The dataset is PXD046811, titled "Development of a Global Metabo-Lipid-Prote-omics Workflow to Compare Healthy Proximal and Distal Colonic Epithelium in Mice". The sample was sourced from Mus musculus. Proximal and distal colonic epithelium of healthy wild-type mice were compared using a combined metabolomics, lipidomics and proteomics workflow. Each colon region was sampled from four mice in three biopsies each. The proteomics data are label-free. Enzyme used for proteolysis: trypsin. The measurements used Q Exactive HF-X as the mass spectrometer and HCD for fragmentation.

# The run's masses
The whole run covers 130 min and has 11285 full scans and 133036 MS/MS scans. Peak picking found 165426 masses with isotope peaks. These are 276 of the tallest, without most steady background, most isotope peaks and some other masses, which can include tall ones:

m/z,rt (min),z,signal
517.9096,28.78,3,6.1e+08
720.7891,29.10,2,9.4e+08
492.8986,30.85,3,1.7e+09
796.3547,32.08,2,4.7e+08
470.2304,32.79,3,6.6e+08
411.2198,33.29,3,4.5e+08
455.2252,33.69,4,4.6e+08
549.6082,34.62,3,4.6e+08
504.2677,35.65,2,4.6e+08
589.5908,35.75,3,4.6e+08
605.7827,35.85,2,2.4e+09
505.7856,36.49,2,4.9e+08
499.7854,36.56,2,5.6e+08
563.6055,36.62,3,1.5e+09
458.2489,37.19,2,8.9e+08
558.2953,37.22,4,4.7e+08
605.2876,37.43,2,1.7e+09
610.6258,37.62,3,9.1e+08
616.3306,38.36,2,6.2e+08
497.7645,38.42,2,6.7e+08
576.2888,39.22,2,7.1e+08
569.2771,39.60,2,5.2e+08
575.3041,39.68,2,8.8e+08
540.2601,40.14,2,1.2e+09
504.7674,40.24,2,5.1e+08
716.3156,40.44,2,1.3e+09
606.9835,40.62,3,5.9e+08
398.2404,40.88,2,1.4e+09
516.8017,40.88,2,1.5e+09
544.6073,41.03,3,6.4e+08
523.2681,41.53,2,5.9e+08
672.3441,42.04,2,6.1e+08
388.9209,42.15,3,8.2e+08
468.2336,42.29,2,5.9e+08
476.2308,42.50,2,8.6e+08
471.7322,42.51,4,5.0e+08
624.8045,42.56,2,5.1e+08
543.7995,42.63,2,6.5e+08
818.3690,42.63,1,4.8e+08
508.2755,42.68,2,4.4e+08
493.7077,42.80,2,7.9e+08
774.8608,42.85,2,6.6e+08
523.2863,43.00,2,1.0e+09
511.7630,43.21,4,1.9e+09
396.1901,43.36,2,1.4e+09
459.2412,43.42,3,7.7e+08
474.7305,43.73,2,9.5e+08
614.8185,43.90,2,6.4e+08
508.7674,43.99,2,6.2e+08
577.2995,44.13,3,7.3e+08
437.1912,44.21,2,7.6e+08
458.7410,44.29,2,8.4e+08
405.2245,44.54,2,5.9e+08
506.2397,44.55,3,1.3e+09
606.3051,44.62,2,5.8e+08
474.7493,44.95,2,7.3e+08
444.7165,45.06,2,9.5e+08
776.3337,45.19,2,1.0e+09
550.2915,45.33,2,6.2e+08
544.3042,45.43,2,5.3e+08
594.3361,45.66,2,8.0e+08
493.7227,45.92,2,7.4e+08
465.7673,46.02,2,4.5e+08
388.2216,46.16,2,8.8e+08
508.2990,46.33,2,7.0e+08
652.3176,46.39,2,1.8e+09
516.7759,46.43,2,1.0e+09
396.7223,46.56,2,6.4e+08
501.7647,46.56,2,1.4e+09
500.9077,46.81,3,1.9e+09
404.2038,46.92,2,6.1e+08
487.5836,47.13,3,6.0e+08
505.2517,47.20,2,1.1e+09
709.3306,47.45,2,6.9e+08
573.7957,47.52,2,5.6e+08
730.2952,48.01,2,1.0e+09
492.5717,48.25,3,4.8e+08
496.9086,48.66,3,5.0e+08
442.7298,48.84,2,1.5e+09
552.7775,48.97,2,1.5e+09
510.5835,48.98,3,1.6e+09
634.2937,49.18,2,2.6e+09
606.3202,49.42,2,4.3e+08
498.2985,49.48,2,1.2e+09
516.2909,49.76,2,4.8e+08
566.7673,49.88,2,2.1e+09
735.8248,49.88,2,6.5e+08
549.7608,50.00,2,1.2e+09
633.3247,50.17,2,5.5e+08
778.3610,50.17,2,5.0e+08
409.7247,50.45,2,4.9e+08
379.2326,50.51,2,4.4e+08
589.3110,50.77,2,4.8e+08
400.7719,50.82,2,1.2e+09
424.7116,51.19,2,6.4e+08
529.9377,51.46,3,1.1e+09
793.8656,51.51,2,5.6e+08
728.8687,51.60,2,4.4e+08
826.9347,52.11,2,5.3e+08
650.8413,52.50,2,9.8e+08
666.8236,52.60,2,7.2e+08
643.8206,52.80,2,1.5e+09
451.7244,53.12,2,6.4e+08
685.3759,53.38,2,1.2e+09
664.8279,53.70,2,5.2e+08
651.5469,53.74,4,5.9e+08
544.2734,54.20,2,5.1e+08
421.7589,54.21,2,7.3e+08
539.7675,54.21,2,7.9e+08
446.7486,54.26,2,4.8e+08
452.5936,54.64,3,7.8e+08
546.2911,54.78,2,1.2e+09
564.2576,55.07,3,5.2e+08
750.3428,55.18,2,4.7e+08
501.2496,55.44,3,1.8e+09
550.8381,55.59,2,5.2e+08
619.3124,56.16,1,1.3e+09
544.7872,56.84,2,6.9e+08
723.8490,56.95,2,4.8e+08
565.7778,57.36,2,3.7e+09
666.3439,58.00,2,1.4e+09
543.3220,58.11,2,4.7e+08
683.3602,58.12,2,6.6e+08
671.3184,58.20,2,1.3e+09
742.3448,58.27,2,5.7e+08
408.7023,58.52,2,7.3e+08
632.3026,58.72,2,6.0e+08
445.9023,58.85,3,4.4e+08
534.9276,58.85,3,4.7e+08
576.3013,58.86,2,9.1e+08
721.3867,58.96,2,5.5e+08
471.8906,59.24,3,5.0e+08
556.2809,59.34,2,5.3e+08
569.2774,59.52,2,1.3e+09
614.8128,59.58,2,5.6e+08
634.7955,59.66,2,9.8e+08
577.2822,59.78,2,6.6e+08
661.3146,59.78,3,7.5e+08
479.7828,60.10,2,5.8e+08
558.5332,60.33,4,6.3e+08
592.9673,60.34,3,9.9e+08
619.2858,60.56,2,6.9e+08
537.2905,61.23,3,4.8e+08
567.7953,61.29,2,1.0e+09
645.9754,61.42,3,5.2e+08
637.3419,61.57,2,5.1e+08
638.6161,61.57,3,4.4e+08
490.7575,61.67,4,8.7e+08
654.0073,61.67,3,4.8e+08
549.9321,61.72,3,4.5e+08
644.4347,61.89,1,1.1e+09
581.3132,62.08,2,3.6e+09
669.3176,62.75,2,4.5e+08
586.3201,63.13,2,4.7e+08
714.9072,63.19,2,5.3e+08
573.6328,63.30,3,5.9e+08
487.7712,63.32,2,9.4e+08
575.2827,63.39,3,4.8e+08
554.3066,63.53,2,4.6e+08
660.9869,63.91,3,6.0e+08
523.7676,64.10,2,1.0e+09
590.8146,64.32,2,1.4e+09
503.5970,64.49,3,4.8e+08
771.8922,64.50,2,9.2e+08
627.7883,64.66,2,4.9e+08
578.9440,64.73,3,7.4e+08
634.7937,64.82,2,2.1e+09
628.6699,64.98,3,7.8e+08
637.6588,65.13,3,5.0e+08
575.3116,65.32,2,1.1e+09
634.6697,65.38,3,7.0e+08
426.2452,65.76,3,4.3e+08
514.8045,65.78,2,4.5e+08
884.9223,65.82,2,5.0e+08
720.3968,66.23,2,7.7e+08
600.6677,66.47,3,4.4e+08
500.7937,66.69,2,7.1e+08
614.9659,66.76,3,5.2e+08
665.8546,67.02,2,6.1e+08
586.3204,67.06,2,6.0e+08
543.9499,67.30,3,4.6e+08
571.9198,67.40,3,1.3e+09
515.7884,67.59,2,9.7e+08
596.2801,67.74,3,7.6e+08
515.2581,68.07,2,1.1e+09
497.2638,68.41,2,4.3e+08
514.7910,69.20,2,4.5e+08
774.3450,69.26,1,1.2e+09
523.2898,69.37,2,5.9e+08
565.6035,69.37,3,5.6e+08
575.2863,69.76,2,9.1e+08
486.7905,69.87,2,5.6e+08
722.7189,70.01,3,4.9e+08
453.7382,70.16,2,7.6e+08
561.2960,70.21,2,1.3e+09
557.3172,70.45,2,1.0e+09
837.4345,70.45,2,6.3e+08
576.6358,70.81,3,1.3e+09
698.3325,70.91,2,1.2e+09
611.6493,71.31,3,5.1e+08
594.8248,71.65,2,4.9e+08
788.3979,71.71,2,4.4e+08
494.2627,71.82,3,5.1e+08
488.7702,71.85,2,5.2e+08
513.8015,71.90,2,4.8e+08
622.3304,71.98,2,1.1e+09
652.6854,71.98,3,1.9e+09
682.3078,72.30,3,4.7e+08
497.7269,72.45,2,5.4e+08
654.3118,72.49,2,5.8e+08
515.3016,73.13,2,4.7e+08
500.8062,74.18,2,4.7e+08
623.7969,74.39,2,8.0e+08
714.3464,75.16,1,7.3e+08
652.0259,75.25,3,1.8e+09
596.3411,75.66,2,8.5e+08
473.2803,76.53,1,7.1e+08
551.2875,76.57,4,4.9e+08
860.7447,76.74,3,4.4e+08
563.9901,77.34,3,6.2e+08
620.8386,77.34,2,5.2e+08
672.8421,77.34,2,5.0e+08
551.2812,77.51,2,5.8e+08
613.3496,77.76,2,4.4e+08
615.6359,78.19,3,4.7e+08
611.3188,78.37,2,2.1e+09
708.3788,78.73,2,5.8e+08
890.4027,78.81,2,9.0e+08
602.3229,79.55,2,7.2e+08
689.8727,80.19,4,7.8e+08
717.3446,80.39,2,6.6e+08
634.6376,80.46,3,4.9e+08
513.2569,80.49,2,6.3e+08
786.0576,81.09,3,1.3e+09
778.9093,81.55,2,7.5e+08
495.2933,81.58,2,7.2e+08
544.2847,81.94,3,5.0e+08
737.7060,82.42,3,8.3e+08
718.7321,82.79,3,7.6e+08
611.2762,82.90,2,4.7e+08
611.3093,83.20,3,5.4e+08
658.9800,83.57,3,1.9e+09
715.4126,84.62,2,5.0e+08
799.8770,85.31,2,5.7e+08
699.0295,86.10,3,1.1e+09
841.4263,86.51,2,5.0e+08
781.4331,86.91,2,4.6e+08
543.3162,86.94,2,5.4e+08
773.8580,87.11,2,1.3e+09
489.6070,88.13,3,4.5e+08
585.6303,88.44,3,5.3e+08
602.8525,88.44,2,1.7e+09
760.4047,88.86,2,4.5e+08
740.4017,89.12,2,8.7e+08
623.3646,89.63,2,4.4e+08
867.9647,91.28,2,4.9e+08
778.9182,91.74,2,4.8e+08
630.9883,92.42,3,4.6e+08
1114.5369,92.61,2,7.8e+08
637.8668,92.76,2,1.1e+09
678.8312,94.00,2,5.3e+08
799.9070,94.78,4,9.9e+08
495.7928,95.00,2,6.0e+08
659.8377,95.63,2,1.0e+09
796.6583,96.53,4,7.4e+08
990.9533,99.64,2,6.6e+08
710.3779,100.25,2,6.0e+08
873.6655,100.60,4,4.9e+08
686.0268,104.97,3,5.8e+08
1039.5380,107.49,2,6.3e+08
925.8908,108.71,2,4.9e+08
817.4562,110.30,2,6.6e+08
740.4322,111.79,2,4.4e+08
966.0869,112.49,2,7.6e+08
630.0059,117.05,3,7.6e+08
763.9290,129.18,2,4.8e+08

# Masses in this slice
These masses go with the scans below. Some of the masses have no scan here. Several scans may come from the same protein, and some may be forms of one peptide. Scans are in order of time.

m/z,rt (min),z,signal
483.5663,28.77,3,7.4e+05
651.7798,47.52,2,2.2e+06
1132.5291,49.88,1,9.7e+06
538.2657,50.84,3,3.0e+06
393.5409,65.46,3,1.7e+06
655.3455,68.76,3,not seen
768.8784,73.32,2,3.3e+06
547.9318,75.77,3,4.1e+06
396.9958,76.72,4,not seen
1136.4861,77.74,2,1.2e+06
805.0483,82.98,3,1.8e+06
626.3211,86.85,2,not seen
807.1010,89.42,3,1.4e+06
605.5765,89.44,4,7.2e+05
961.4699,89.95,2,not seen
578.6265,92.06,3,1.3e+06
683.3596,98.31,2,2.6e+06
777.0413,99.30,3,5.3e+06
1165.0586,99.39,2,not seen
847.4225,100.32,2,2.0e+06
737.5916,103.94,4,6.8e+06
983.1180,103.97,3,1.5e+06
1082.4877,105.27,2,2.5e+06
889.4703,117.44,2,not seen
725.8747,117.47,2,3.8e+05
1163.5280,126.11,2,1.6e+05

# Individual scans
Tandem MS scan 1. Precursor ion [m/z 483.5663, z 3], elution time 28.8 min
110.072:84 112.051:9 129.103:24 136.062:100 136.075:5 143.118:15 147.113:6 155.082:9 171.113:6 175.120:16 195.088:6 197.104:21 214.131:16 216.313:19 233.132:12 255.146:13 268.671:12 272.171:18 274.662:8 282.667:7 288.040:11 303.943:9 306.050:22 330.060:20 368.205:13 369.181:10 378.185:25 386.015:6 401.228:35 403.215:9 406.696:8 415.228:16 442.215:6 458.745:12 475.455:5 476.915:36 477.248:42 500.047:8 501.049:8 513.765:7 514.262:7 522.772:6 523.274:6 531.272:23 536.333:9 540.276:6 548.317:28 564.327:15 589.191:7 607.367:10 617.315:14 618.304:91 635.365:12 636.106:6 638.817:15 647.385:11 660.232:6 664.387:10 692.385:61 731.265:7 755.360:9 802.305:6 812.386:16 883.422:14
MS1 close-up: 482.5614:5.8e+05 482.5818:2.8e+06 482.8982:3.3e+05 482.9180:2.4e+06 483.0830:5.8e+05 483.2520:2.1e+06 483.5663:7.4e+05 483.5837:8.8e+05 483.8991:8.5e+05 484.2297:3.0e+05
Peak identities: 175.12: y1 | 548.32: y5 | 274.66: y5++ | 647.39: y6 | 589.19: b5 | 660.23: b6 | 731.27: b7 | 802.31: b8
Assignment: PC[+57.0215]SEDAAAVSASKR (0.90)
Further peaks fit a co-eluting peptide: GRPGPVAGHSQMPR/3 at m/z 482.92, with 214.13: b2 | 272.17: y2 | 368.21: b4 | 403.22: y3 | 531.27: y4 | 564.33: b6 | 618.30: y5 | 635.37: b7 | 692.39: b8 | 755.36: y6 | 812.39: y7 | 883.42: y8

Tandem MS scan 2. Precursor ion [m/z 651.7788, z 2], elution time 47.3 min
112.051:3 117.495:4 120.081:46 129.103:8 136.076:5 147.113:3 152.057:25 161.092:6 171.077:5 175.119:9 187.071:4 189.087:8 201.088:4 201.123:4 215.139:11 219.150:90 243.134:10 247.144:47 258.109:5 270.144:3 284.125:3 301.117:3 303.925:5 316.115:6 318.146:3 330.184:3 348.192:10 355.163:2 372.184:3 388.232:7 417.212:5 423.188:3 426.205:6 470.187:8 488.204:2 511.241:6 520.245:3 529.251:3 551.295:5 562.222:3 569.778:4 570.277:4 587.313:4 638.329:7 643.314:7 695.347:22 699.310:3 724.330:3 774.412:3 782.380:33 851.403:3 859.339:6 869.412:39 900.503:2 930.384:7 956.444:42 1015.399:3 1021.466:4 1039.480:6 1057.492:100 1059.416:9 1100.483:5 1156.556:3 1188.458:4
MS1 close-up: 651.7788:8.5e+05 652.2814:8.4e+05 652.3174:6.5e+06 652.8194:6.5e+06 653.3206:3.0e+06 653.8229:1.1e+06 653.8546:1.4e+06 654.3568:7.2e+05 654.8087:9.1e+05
Peak identities: 175.12: y1 | 724.33: y6 | 1015.40: y8 | 189.09: b2 | 171.08: b2-H2O | 270.14: b3-H2O | 161.09: a2 | 136.08: imm Y
Assignment: STVMC[+57.0215]YSPSDR (0.60) / IEEAC[+57.0215]EMYTR at M+1 (0.20) / none of these (0.20)
More than one sequence is compatible with the scan.
Further peaks fit a co-eluting peptide: FVTSSSGSYGGVR/2 at m/z 652.32, with 247.14: b2 | 348.19: b3 | 388.23: y4 | 551.30: y5 | 638.33: y6 | 695.35: y7 | 782.38: y8 | 869.41: y9 | 956.44: y10 | 1057.49: y11 | 1156.56: y12

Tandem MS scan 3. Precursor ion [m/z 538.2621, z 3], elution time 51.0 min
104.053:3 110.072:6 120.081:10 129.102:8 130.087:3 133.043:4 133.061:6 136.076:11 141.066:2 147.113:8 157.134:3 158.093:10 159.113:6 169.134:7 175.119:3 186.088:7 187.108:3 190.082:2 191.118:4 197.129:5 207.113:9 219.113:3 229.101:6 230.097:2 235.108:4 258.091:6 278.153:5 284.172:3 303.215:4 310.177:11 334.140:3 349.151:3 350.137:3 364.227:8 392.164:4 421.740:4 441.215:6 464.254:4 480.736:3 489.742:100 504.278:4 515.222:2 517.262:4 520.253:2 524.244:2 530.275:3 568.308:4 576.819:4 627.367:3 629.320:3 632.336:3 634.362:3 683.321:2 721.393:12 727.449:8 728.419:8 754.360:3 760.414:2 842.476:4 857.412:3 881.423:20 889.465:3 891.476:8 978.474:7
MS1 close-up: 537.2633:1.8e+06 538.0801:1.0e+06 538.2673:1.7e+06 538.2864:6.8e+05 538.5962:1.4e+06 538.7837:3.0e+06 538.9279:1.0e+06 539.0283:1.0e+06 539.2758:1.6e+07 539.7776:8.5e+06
Peak identities: -
Assignment: unknown

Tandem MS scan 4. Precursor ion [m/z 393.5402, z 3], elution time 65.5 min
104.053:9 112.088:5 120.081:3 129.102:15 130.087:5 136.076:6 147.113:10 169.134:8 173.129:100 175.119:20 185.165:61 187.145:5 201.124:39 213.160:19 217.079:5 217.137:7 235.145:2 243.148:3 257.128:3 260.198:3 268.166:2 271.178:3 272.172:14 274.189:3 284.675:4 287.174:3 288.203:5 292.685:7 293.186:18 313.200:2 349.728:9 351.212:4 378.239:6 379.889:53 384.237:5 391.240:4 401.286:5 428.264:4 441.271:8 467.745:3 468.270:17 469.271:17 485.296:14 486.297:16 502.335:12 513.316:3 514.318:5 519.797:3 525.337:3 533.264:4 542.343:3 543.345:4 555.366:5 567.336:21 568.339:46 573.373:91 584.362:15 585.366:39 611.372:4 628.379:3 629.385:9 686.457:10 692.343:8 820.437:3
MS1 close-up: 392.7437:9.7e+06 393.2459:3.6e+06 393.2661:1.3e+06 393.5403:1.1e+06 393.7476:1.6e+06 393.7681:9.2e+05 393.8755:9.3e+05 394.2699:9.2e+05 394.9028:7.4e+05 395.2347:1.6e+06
Peak identities: 147.11: y1 | 260.20: y2 | 391.24: y3 | 692.34: y5 | 820.44: y6 | 467.75: y7++ | 533.26: y8++ | 129.10: y1-H2O | 130.09: y1-NH3 | 217.14: a2 | 104.05: imm M
Assignment: IMNKWDMLK (0.90)
Further peaks fit a co-eluting peptide: VIATLLR/2 at m/z 393.27, with 175.12: y1 | 213.16: b2 | 288.20: y2 | 401.29: y3 | 502.34: y4 | 573.37: y5 | 686.46: y6

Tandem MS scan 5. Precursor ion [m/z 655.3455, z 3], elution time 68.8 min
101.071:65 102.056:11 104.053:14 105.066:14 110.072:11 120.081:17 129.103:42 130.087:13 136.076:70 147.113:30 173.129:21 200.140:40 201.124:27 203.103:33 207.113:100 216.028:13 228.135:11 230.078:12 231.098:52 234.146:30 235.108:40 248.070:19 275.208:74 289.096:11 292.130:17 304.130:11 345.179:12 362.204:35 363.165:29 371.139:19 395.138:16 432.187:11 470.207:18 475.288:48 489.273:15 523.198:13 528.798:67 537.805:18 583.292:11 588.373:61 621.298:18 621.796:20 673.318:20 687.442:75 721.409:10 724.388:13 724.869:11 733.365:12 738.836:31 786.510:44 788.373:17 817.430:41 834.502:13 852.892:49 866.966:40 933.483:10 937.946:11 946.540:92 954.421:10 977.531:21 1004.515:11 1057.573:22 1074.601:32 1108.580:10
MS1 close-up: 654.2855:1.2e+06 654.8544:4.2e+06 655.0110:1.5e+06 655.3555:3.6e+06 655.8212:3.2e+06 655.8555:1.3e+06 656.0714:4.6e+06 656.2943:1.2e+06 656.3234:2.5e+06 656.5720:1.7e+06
Peak identities: 147.11: y1 | 733.37: y5 | 933.48: y7 | 1004.52: y8 | 724.39: y12++ | 817.43: y14++ | 866.97: y15++ | 231.10: b2 | 129.10: y1-H2O | 130.09: y1-NH3 | 203.10: a2 | 102.06: imm E
Assignment: TEVSVSDKLATVDEWRK at M+1 (0.90)

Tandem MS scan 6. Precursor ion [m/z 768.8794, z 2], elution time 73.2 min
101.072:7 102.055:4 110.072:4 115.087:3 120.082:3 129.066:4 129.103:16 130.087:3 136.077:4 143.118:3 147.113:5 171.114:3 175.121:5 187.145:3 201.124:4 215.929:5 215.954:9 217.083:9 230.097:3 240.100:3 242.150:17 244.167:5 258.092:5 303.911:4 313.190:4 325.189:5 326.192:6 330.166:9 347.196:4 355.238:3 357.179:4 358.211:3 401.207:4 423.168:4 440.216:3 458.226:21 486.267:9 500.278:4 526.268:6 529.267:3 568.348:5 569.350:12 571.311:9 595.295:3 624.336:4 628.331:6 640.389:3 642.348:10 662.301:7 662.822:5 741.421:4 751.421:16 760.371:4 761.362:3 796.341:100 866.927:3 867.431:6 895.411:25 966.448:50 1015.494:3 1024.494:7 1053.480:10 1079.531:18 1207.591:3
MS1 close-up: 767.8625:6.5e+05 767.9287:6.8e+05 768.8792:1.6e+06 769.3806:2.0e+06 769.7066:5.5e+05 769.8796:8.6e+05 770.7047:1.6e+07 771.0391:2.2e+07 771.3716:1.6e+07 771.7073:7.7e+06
Peak identities: 175.12: y1 | 796.34: y7 | 895.41: y8 | 966.45: y9 | 1079.53: y10 | 1207.59: y11 | 217.08: b2 | 330.17: b3 | 458.23: b4 | 571.31: b5 | 642.35: b6 | 741.42: b7 | 595.30: y11-H2O++ | 440.22: b4-H2O | 624.34: b6-H2O | 760.37: precursor-NH3++ | 143.12: AV-CO internal | 171.11: AV internal | 242.15: IQ internal | 313.19: QIA internal | 357.18: DIQ internal | 101.07: imm Q | 136.08: imm Y
Assignment: TDIQIAVPSGC[+57.0215]YGR (0.99)

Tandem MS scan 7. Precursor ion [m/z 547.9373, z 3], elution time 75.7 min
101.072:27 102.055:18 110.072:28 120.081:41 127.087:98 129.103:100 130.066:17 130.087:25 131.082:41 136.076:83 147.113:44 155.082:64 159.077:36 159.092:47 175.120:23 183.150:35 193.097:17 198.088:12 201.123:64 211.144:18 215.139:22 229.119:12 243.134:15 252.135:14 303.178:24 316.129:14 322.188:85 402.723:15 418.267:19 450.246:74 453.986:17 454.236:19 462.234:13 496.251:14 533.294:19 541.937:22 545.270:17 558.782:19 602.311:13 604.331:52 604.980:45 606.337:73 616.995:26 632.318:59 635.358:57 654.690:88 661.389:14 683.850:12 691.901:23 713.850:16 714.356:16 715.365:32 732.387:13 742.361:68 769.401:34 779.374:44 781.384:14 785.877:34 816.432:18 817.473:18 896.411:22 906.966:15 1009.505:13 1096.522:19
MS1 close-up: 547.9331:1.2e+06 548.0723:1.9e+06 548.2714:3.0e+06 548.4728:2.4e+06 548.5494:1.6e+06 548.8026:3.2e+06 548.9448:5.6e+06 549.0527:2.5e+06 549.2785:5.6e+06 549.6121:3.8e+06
Peak identities: 147.11: y1 | 462.23: y3 | 558.78: y8++ | 632.32: y9++ | 713.85: y10++ | 742.36: y11++ | 785.88: y12++ | 159.08: b2 | 129.10: y1-H2O | 130.09: y1-NH3 | 198.09: b3-H2O | 131.08: a2 | 101.07: imm Q | 102.06: imm E | 120.08: imm F | 136.08: imm Y | 159.09: imm W | 714.36: y10++ M+1
Assignment: ASGYFSRPWQWEK (0.90)

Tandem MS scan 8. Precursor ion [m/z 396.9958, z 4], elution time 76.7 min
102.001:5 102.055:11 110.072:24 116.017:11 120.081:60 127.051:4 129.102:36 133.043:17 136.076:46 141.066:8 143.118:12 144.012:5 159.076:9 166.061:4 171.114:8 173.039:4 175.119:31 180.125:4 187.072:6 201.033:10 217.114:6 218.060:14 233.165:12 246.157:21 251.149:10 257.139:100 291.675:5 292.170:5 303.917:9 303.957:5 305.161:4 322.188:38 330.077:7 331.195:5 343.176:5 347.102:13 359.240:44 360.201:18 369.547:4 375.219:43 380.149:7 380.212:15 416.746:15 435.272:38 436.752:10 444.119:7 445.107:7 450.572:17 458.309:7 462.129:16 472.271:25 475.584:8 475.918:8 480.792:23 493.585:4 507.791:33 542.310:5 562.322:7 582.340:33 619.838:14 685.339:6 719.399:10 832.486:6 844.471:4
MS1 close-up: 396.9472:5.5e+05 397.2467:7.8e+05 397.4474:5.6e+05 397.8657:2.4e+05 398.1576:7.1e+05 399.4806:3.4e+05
Peak identities: 175.12: y1 | 246.16: y2 | 359.24: y3 | 180.13: y3++ | 458.31: y4 | 171.11: b2 | 380.21: b7++ | 436.75: b8++ | 472.27: b9++ | 507.79: b10++ | 143.12: a2 | 102.06: imm E | 110.07: imm H
Assignment: GLEKPPHLAALVLAR (0.99)
Further peaks fit a co-eluting peptide: C[+57.0215]GEDYKLHFIFR/4 at m/z 396.95, with 218.06: b2 | 322.19: y2 | 347.10: b3 | 435.27: y3 | 462.13: b4 | 582.34: y4 | 719.40: y5 | 832.49: y6

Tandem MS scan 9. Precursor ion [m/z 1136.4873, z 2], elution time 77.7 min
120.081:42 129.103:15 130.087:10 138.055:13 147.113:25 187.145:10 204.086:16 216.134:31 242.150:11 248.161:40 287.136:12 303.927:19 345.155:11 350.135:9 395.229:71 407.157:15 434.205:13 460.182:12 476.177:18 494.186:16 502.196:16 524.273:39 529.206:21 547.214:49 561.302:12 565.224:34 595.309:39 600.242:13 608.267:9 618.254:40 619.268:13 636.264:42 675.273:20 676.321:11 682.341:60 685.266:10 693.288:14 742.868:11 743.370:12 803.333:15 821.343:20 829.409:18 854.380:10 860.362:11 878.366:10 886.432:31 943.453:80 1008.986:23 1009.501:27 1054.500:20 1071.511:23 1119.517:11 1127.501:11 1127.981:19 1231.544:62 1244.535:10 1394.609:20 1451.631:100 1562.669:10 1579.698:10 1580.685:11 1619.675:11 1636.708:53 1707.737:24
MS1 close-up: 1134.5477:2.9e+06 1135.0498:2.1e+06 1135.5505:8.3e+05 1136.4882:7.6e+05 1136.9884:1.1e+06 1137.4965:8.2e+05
Peak identities: 147.11: y1 | 248.16: y2 | 395.23: y3 | 524.27: y4 | 595.31: y5 | 682.34: y6 | 829.41: y7 | 886.43: y8 | 943.45: y9 | 1071.51: y10 | 1231.54: y11 | 1394.61: y12 | 1451.63: y13 | 1579.70: y14 | 1636.71: y15 | 1707.74: y16 | 854.38: y16++ | 350.14: b3 | 407.16: b4 | 494.19: b5 | 565.22: b6 | 636.26: b7 | 693.29: b8 | 821.34: b9 | 878.37: b10 | 129.10: y1-H2O | 130.09: y1-NH3 | 1562.67: y14-NH3 | 1619.68: y15-NH3 | 476.18: b5-H2O | 547.21: b6-H2O | 618.25: b7-H2O | 675.27: b8-H2O | 803.33: b9-H2O | 860.36: b10-H2O | 608.27: a7 | 1127.98: precursor-NH3++ | 287.14: GSAA internal | 120.08: imm F
Assignment: SDFGSAAGQGYC[+57.0215]QGGFSAEFTK (0.99)

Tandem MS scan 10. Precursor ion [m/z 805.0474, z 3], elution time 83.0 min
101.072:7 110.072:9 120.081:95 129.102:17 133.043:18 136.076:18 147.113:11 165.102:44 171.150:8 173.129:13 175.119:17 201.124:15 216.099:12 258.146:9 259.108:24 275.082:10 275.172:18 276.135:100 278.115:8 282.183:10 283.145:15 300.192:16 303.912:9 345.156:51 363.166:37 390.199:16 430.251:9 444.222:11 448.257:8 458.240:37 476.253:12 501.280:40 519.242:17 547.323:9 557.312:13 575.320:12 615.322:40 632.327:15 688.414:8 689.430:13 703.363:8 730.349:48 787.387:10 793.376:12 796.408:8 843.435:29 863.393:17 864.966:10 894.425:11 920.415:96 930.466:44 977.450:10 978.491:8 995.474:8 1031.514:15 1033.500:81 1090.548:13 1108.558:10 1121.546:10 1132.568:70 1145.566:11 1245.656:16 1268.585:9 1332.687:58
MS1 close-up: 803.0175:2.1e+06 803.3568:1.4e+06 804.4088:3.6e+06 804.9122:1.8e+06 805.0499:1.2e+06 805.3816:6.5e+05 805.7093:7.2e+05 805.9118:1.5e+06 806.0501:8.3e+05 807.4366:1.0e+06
Peak identities: 175.12: y1 | 501.28: y4 | 615.32: y5 | 730.35: y6 | 843.44: y7 | 930.47: y8 | 1031.51: y9 | 1145.57: y10 | 793.38: b6 | 894.43: b7 | 995.47: b8 | 1108.56: b9 | 1268.59: b10 | 977.45: b8-H2O | 1090.55: b9-H2O | 283.15: a2 | 101.07: imm Q | 110.07: imm H | 120.08: imm F | 133.04: imm C(cam) | 136.08: imm Y
Assignment: FYTMHLTTLC[+57.0215]NTSLDNPTQR (0.99)
Further peaks fit a co-eluting peptide: FQSIVIGC[+57.0215]ALEDQK/2 at m/z 804.41, with 147.11: y1 | 275.17: y2 | 276.14: b2 | 363.17: b3 | 390.20: y3 | 476.25: b4 | 519.24: y4 | 575.32: b5 | 632.33: y5 | 703.36: y6 | 863.39: y7 | 920.42: y8 | 1033.50: y9 | 1132.57: y10 | 1245.66: y11 | 1332.69: y12

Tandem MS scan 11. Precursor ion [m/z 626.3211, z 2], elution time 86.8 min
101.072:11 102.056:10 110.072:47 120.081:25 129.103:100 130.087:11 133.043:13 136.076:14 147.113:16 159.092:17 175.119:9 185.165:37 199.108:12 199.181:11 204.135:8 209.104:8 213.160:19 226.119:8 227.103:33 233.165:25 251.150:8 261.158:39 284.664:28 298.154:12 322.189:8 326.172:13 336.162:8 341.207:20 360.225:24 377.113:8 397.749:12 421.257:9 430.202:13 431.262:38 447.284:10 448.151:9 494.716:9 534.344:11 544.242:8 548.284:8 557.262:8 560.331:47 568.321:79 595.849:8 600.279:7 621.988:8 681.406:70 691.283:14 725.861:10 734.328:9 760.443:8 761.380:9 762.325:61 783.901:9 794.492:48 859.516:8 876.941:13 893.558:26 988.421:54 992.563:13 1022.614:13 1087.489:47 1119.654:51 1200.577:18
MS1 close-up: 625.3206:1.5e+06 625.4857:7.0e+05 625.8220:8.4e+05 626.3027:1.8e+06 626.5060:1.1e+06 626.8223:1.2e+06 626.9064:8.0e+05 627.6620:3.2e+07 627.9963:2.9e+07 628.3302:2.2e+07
Peak identities: -
Assignment: none found

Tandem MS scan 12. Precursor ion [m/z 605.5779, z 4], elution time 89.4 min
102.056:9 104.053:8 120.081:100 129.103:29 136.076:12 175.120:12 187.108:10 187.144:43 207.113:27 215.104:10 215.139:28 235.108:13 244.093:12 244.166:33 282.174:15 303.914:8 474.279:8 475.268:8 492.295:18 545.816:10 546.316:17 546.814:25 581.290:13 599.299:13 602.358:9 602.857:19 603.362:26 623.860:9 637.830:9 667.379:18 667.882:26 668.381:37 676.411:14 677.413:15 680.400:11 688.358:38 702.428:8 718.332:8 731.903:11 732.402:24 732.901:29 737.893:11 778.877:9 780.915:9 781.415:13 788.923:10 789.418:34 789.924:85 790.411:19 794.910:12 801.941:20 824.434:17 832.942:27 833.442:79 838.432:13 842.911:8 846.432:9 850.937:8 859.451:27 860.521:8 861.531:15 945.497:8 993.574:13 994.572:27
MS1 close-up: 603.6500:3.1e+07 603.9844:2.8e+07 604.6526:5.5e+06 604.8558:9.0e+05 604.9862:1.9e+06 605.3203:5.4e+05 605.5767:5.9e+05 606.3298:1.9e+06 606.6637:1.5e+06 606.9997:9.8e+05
Peak identities: 175.12: y1 | 718.33: y6 | 846.43: y7 | 581.29: y10++ | 637.83: y11++ | 688.36: y12++ | 737.89: y13++ | 794.91: y14++ | 492.30: b4 | 702.43: b6 | 945.50: b8 | 850.94: y15-NH3++ | 474.28: b4-H2O | 475.27: b4-NH3 | 102.06: imm E
Assignment: QHIIPLENVTIDSIKDEGELR (0.90)

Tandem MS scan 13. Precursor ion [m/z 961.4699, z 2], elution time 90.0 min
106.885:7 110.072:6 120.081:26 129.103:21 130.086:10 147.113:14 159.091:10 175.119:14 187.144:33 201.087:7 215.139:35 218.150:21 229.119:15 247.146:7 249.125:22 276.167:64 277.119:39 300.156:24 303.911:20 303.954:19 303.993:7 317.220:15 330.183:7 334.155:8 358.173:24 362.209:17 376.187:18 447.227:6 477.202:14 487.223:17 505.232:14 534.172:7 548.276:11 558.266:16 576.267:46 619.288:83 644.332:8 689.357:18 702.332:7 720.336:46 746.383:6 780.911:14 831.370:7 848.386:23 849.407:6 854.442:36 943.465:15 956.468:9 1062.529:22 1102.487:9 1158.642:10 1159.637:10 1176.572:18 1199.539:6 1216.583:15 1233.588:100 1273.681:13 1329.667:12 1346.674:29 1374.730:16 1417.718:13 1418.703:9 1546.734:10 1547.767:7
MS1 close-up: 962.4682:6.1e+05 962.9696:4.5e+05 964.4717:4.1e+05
Peak identities: 175.12: y1 | 276.17: y2 | 619.29: y5 | 720.34: y6 | 848.39: y7 | 1062.53: y9 | 1176.57: y10 | 1233.59: y11 | 1346.67: y12 | 1417.72: y13 | 277.12: b2 | 376.19: b3 | 505.23: b4 | 576.27: b5 | 689.36: b6 | 702.33: y6-H2O | 831.37: y7-NH3 | 358.17: b3-H2O | 487.22: b4-H2O | 249.13: a2 | 548.28: a5 | 201.09: EA internal | 229.12: VE internal | 247.15: FV internal | 300.16: VEA internal | 447.23: FVEA internal | 120.08: imm F
Assignment: EFVEAIGNTLQTPMDTR (0.99)
Further peaks fit a co-eluting peptide: TIFWTDSQLDRIEVAK/2 at m/z 961.51, with 147.11: y1 | 215.14: b2 | 218.15: y2 | 317.22: y3 | 362.21: b3 | 1158.64: y10 | 1273.68: y11 | 1374.73: y12

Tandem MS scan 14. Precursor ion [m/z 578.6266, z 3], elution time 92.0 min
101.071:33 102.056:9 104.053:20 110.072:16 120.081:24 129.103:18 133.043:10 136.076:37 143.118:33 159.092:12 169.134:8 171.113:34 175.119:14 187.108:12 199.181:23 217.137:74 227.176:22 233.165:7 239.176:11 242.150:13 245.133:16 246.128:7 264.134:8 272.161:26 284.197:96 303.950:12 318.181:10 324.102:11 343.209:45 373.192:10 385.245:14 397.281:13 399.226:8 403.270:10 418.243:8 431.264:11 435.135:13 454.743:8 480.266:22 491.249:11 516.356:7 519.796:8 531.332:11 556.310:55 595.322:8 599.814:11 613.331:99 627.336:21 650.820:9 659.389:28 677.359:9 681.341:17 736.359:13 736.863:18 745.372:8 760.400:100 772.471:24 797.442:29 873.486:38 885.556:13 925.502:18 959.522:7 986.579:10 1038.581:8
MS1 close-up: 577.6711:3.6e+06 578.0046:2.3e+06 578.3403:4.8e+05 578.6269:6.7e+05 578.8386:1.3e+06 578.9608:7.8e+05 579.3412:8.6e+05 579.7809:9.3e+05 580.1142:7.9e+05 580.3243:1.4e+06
Peak identities: 175.12: y1 | 343.21: y3 | 480.27: y4 | 627.34: y5 | 797.44: y7 | 399.23: y7++ | 925.50: y8 | 1038.58: y9 | 519.80: y9++ | 599.81: y10++ | 681.34: y11++ | 745.37: y12++ | 245.13: b2 | 373.19: b3 | 454.74: y8-NH3++ | 736.86: y12-NH3++ | 217.14: a2 | 318.18: GLF internal | 101.07: imm Q | 104.05: imm M | 110.07: imm H | 120.08: imm F | 133.04: imm C(cam) | 136.08: imm Y
Assignment: MLQYC[+57.0215]LQGLFHPAR (0.99)
Further peaks fit a co-eluting peptide: GILLFGPPGTGK/2 at m/z 578.84, with 171.11: b2 | 284.20: b3 | 397.28: b4 | 556.31: y6 | 613.33: y7 | 760.40: y8 | 873.49: y9

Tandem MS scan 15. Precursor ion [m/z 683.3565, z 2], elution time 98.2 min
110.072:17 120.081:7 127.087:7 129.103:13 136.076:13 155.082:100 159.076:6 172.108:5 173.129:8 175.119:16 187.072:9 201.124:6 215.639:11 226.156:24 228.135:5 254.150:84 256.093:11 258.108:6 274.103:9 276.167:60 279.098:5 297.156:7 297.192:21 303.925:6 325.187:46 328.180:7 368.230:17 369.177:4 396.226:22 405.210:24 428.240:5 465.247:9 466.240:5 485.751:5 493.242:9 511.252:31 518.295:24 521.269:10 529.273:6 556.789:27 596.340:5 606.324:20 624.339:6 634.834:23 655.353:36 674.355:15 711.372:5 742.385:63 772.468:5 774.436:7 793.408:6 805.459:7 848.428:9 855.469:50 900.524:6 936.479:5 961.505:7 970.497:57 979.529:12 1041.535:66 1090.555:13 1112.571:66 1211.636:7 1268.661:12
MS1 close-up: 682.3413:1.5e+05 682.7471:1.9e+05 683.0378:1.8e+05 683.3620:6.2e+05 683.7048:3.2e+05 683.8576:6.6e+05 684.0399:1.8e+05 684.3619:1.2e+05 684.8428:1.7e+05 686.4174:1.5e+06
Peak identities: 175.12: y1 | 276.17: y2 | 405.21: y3 | 518.30: y4 | 655.35: y5 | 742.39: y6 | 855.47: y7 | 428.24: y7++ | 970.50: y8 | 485.75: y8++ | 1041.54: y9 | 521.27: y9++ | 1112.57: y10 | 556.79: y10++ | 1211.64: y11 | 606.32: y11++ | 1268.66: y12 | 634.83: y12++ | 155.08: b2 | 254.15: b3 | 325.19: b4 | 396.23: b5 | 511.25: b6 | 624.34: b7 | 711.37: b8 | 848.43: b9 | 961.51: b10 | 1090.56: b11 | 493.24: b6-H2O | 127.09: a2 | 226.16: a3 | 297.19: a4 | 368.23: a5 | 596.34: a7 | 674.36: precursor-H2O++ | 159.08: AD-CO internal | 173.13: LS-CO internal | 187.07: AD internal | 201.12: LS internal | 228.14: GVA internal | 258.11: AAD internal | 110.07: imm H
Assignment: PGVAADLSHIETR (0.99)

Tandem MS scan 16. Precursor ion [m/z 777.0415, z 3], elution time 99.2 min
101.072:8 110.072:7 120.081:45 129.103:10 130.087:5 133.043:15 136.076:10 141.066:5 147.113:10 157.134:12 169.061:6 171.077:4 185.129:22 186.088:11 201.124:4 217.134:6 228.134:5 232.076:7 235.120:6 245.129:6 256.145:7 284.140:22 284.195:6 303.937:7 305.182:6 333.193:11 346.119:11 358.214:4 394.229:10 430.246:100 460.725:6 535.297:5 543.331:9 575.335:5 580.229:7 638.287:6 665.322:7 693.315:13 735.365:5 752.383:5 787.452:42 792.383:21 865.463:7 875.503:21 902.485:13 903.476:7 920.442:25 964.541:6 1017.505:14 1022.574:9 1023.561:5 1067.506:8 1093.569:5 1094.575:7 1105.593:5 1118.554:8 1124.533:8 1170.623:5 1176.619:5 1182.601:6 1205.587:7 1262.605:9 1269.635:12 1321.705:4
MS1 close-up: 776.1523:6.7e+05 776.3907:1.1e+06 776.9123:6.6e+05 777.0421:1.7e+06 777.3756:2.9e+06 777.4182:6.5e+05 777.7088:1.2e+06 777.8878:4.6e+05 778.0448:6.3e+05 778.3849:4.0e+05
Peak identities: 147.11: y1 | 333.19: y2 | 430.25: y3 | 543.33: y4 | 787.45: y6 | 394.23: y6++ | 902.49: y7 | 1017.51: y8 | 1118.55: y9 | 1205.59: y10 | 1262.61: y11 | 186.09: b2 | 346.12: b3 | 580.23: b5 | 693.32: b6 | 792.38: b7 | 920.44: b8 | 460.73: b8++ | 1067.51: b9 | 1124.53: b10 | 129.10: y1-H2O | 130.09: y1-NH3 | 169.06: b2-NH3 | 665.32: a6 | 217.13: PF-CO internal | 228.13: VQ internal | 235.12: PH internal | 245.13: PF internal | 256.15: PW-CO internal | 284.14: PW internal | 358.21: PFL internal | 575.34: PHIVQ internal | 101.07: imm Q | 110.07: imm H | 120.08: imm F | 133.04: imm C(cam)
Assignment: ANC[+57.0215]PHIVQFGSTDDPFLPWK (0.99)

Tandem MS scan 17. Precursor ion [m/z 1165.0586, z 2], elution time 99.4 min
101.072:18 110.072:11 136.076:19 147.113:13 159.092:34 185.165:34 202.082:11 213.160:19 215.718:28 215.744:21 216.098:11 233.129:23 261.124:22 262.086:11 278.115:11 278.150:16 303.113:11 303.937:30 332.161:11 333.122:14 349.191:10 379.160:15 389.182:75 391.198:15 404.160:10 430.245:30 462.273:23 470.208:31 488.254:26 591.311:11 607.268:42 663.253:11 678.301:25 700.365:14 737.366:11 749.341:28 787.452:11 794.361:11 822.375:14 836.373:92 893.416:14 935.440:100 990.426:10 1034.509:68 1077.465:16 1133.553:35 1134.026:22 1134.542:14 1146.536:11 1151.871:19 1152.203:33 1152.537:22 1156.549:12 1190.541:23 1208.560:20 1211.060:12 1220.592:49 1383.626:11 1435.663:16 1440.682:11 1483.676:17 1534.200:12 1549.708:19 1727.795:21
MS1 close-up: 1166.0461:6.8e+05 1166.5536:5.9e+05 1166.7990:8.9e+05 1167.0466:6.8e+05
Peak identities: 147.11: y1 | 430.25: y3 | 787.45: y6 | 1156.55: precursor-NH3++ | 101.07: imm Q | 110.07: imm H | 159.09: imm W
Assignment: ANC[+57.0215]PHIVQFGSTDDPFLPWK (0.50) / LDSSAQFGYYFRVTC[+57.0215]KEEK at M+1 (0.10) / none of these (0.40)
More than one sequence is compatible with the scan.

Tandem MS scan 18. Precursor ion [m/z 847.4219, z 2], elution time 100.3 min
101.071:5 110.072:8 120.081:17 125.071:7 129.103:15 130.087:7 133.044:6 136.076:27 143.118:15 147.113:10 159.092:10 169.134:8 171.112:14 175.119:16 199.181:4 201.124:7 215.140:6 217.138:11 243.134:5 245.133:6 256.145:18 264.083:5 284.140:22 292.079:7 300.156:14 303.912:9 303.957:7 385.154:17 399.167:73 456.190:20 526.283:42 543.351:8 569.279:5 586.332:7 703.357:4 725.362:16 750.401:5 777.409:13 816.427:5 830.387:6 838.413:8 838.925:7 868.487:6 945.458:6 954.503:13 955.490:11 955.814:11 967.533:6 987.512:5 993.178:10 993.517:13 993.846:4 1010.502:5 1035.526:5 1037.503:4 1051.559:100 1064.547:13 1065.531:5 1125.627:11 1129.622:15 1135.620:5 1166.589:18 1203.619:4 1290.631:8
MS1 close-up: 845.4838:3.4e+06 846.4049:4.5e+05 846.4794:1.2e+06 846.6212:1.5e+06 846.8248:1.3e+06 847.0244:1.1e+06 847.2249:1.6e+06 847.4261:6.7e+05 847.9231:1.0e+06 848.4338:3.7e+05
Peak identities: 175.12: y1 | 954.50: y8 | 1051.56: y9 | 526.28: y9++ | 1166.59: y10 | 725.36: y12++ | 245.13: b2 | 217.14: a2 | 838.41: precursor-H2O++ | 399.17: PWD internal | 136.08: imm Y | 159.09: imm W
Assignment: LMPWDPPYYSGVIR (0.90)

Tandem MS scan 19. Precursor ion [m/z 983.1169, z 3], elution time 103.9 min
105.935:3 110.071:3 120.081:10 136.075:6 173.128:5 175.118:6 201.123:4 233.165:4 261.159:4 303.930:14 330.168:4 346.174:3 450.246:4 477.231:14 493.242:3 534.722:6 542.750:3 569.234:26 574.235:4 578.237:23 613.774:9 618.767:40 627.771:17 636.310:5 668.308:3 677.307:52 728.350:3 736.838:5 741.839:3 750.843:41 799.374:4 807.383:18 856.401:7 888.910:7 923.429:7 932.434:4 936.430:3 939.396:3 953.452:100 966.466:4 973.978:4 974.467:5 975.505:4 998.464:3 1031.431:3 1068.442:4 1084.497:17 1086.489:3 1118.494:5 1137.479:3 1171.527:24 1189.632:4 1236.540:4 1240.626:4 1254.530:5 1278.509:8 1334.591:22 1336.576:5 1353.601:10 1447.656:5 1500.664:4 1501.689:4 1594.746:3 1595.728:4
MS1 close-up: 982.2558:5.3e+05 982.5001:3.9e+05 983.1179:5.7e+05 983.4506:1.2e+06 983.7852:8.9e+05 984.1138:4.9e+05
Peak identities: 175.12: y1 | 636.31: y5 | 799.37: y6 | 856.40: y7 | 953.45: y8 | 477.23: y8++ | 1084.50: y9 | 542.75: y9++ | 1171.53: y10 | 1334.59: y11 | 1447.66: y12 | 1594.75: y13 | 939.40: b8 | 1068.44: b9 | 534.72: b9++ | 578.24: b10++ | 1254.53: b11 | 627.77: b11++ | 1353.60: b12 | 677.31: b12++ | 1500.66: b13 | 750.84: b13++ | 807.38: b14++ | 888.91: b15++ | 932.43: b16++ | 936.43: y8-NH3 | 1137.48: b10-H2O | 569.23: b10-H2O++ | 1236.54: b11-H2O | 618.77: b11-H2O++ | 668.31: b12-H2O++ | 741.84: b13-H2O++ | 1595.73: b14-H2O | 923.43: b16-H2O++ | 173.13: SI-CO internal | 201.12: SI internal | 233.17: FI-CO internal | 261.16: FI internal | 330.17: LES internal | 110.07: imm H | 120.08: imm F | 136.08: imm Y
Assignment: HSHEGDYLESVVFIYSMPGYTC[+57.0215]SIR (0.99)

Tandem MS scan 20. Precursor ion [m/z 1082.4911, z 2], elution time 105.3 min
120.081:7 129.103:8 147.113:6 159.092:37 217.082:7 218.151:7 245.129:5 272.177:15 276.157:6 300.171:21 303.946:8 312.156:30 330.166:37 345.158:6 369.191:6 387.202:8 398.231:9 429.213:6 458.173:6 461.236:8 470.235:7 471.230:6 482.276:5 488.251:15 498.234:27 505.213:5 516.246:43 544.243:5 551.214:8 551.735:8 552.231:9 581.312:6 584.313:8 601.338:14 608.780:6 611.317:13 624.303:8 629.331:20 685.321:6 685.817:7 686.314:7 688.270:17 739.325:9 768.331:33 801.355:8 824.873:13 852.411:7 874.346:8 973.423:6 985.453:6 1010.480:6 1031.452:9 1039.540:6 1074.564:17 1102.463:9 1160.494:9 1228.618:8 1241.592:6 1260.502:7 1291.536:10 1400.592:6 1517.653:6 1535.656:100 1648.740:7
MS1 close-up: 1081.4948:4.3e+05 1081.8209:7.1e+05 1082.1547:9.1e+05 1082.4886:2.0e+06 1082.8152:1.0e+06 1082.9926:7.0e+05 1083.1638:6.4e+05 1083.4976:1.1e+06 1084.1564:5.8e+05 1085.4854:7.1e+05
Peak identities: 147.11: y1 | 276.16: y2 | 551.21: y4 | 688.27: y5 | 801.36: y6 | 1031.45: y8 | 1160.49: y9 | 1291.54: y10 | 1535.66: y12 | 768.33: y12++ | 1648.74: y13 | 824.87: y13++ | 217.08: b2 | 330.17: b3 | 516.25: b4 | 629.33: b5 | 129.10: y1-H2O | 1517.65: y12-H2O | 312.16: b3-H2O | 498.23: b4-H2O | 611.32: b5-H2O | 488.25: a4 | 601.34: a5 | 245.13: PF internal | 272.18: IW-CO internal | 300.17: IW internal | 369.19: SIW-H2O internal | 387.20: SIW internal | 505.21: PFME internal | 120.08: imm F | 159.09: imm W
Assignment: ESIWLPFMETELHC[+57.0215]DEK (0.99)

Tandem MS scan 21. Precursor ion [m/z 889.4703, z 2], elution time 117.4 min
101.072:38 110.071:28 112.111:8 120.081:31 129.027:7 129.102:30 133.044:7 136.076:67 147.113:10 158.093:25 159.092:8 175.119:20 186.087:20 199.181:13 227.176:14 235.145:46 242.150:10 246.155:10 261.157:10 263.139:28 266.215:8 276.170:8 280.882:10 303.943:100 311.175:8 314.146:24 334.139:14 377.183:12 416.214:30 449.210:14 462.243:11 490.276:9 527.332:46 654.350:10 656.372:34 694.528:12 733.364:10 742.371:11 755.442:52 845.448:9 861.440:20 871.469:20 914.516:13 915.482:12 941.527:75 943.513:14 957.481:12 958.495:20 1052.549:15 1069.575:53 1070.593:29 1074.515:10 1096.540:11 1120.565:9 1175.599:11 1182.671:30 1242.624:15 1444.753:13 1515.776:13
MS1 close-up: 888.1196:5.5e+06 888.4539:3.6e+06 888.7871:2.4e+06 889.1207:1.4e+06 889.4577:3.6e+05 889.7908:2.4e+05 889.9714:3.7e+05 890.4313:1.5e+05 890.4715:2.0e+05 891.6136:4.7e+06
Peak identities: 175.12: y1 | 246.16: y2 | 527.33: y5 | 656.37: y6 | 755.44: y7 | 941.53: y8 | 1069.58: y9 | 1182.67: y10 | 1444.75: y12 | 1515.78: y13 | 263.14: b2 | 449.21: b4 | 158.09: y1-NH3 | 1052.55: y9-NH3 | 235.15: a2 | 242.15: LQ internal | 334.14: ADF internal | 101.07: imm Q | 120.08: imm F | 136.08: imm Y | 159.09: imm W
Assignment: YVADFLQWVEPIAAR (0.99)

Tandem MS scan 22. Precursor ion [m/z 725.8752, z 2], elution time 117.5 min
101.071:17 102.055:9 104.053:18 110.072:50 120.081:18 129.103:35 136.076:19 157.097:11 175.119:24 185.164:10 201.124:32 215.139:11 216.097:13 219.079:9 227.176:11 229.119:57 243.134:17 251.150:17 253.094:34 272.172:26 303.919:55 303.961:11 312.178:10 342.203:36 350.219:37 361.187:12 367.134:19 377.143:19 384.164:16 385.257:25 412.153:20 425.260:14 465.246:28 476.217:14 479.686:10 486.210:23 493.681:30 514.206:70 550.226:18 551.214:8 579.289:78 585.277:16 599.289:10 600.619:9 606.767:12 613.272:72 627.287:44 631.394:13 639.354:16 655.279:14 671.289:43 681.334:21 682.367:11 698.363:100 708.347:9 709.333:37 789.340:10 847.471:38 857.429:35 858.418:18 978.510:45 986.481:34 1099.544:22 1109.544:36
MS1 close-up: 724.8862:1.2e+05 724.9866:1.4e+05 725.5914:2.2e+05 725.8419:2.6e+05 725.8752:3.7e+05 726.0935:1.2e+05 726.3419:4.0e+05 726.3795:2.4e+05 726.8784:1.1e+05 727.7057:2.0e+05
Peak identities: 175.12: y1 | 272.17: y2 | 385.26: y3 | 631.39: y5 | 847.47: y7 | 978.51: y8 | 1109.54: y9 | 229.12: b2 | 342.20: b3 | 201.12: a2 | 102.06: imm E | 104.05: imm M | 120.08: imm F
Assignment: DLLMMSEFVLPR (0.99)

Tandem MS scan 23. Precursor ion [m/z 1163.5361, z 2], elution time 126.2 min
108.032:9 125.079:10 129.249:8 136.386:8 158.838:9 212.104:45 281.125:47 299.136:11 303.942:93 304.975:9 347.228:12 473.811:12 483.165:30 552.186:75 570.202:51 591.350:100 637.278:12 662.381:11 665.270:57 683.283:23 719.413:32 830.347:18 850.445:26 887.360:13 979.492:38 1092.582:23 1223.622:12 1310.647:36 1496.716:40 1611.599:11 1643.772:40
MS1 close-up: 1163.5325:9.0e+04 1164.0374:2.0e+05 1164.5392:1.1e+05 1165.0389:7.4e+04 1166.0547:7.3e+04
Peak identities: 347.23: y3 | 591.35: y5 | 662.38: y6 | 719.41: y7 | 850.45: y8 | 979.49: y9 | 1092.58: y10 | 1223.62: y11 | 1310.65: y12 | 1496.72: y14 | 1643.77: y15 | 483.17: b4 | 570.20: b5 | 683.28: b6 | 830.35: b7 | 887.36: b8 | 552.19: b5-H2O | 665.27: b6-H2O
Assignment: C[+57.0215]QPN[-17.0265]SIFGESMIEMGAPFSLK (0.45) / C[+57.0215]Q[-17.0265]PNSIFGESMIEMGAPFSLK (0.30) / none of these (0.25)
Too few site-determining ions to place the modification firmly.

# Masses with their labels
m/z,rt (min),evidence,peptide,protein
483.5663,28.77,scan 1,PC[+57.0215]SEDAAAVSASKR,Dut
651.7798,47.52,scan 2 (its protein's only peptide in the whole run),STVMC[+57.0215]YSPSDR (uncertain),"Ankle2, if the peptide is right (rests on one peptide)"
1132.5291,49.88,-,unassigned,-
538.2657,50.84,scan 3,unassigned,-
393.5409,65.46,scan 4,IMNKWDMLK,Dmpk
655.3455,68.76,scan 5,TEVSVSDKLATVDEWRK at M+1,Cmas
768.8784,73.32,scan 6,TDIQIAVPSGC[+57.0215]YGR,Dut
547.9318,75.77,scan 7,ASGYFSRPWQWEK,Rbbp9
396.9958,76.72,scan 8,GLEKPPHLAALVLAR,Cmas
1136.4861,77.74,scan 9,SDFGSAAGQGYC[+57.0215]QGGFSAEFTK,Itga5
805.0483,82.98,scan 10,FYTMHLTTLC[+57.0215]NTSLDNPTQR,Atpaf2
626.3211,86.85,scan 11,unassigned,-
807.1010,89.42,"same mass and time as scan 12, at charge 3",QHIIPLENVTIDSIKDEGELR,Plekhf2
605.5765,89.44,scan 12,QHIIPLENVTIDSIKDEGELR,Plekhf2
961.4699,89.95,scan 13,EFVEAIGNTLQTPMDTR,Trim14
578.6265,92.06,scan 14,MLQYC[+57.0215]LQGLFHPAR,Sf3b1
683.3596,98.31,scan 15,PGVAADLSHIETR,Mdh2
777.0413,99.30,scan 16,ANC[+57.0215]PHIVQFGSTDDPFLPWK,Rbbp9
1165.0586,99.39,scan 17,ANC[+57.0215]PHIVQFGSTDDPFLPWK (only a guess),"Rbbp9, if the peptide is right"
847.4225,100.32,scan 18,LMPWDPPYYSGVIR,Mipep
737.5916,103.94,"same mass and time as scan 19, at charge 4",HSHEGDYLESVVFIYSMPGYTC[+57.0215]SIR,Twf1
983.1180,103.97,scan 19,HSHEGDYLESVVFIYSMPGYTC[+57.0215]SIR,Twf1
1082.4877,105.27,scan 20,ESIWLPFMETELHC[+57.0215]DEK,Rbbp9
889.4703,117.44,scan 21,YVADFLQWVEPIAAR,Dmpk
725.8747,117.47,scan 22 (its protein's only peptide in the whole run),DLLMMSEFVLPR,Ubr3 (rests on one peptide)
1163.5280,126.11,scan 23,C[+57.0215]QPN[-17.0265]SIFGESMIEMGAPFSLK (only a guess),"Ptgs1, if the peptide is right"

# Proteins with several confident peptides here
- Scans 1 and 6: 2 peptides of Deoxyuridine 5'-triphosphate nucleotidohydrolase (Dut, Q9CQ43). These scans cover residues 2-15 and 66-79 of its 162 residues.
- Scans 4 and 21: 2 peptides of Myotonin-protein kinase (Dmpk, P54265). These scans cover residues 46-60 and 101-109 of its 631 residues.
- Scans 5 and 8: 2 peptides of N-acylneuraminate cytidylyltransferase (Cmas, Q99KK2). These scans cover residues 36-50 and 341-357 of its 432 residues.
- Scans 7, 16 and 20: 3 peptides of Serine hydrolase RBBP9 (Rbbp9, O88851). These scans cover residues 52-68, 110-122 and 125-144 of its 186 residues. Scan 17 may belong here too.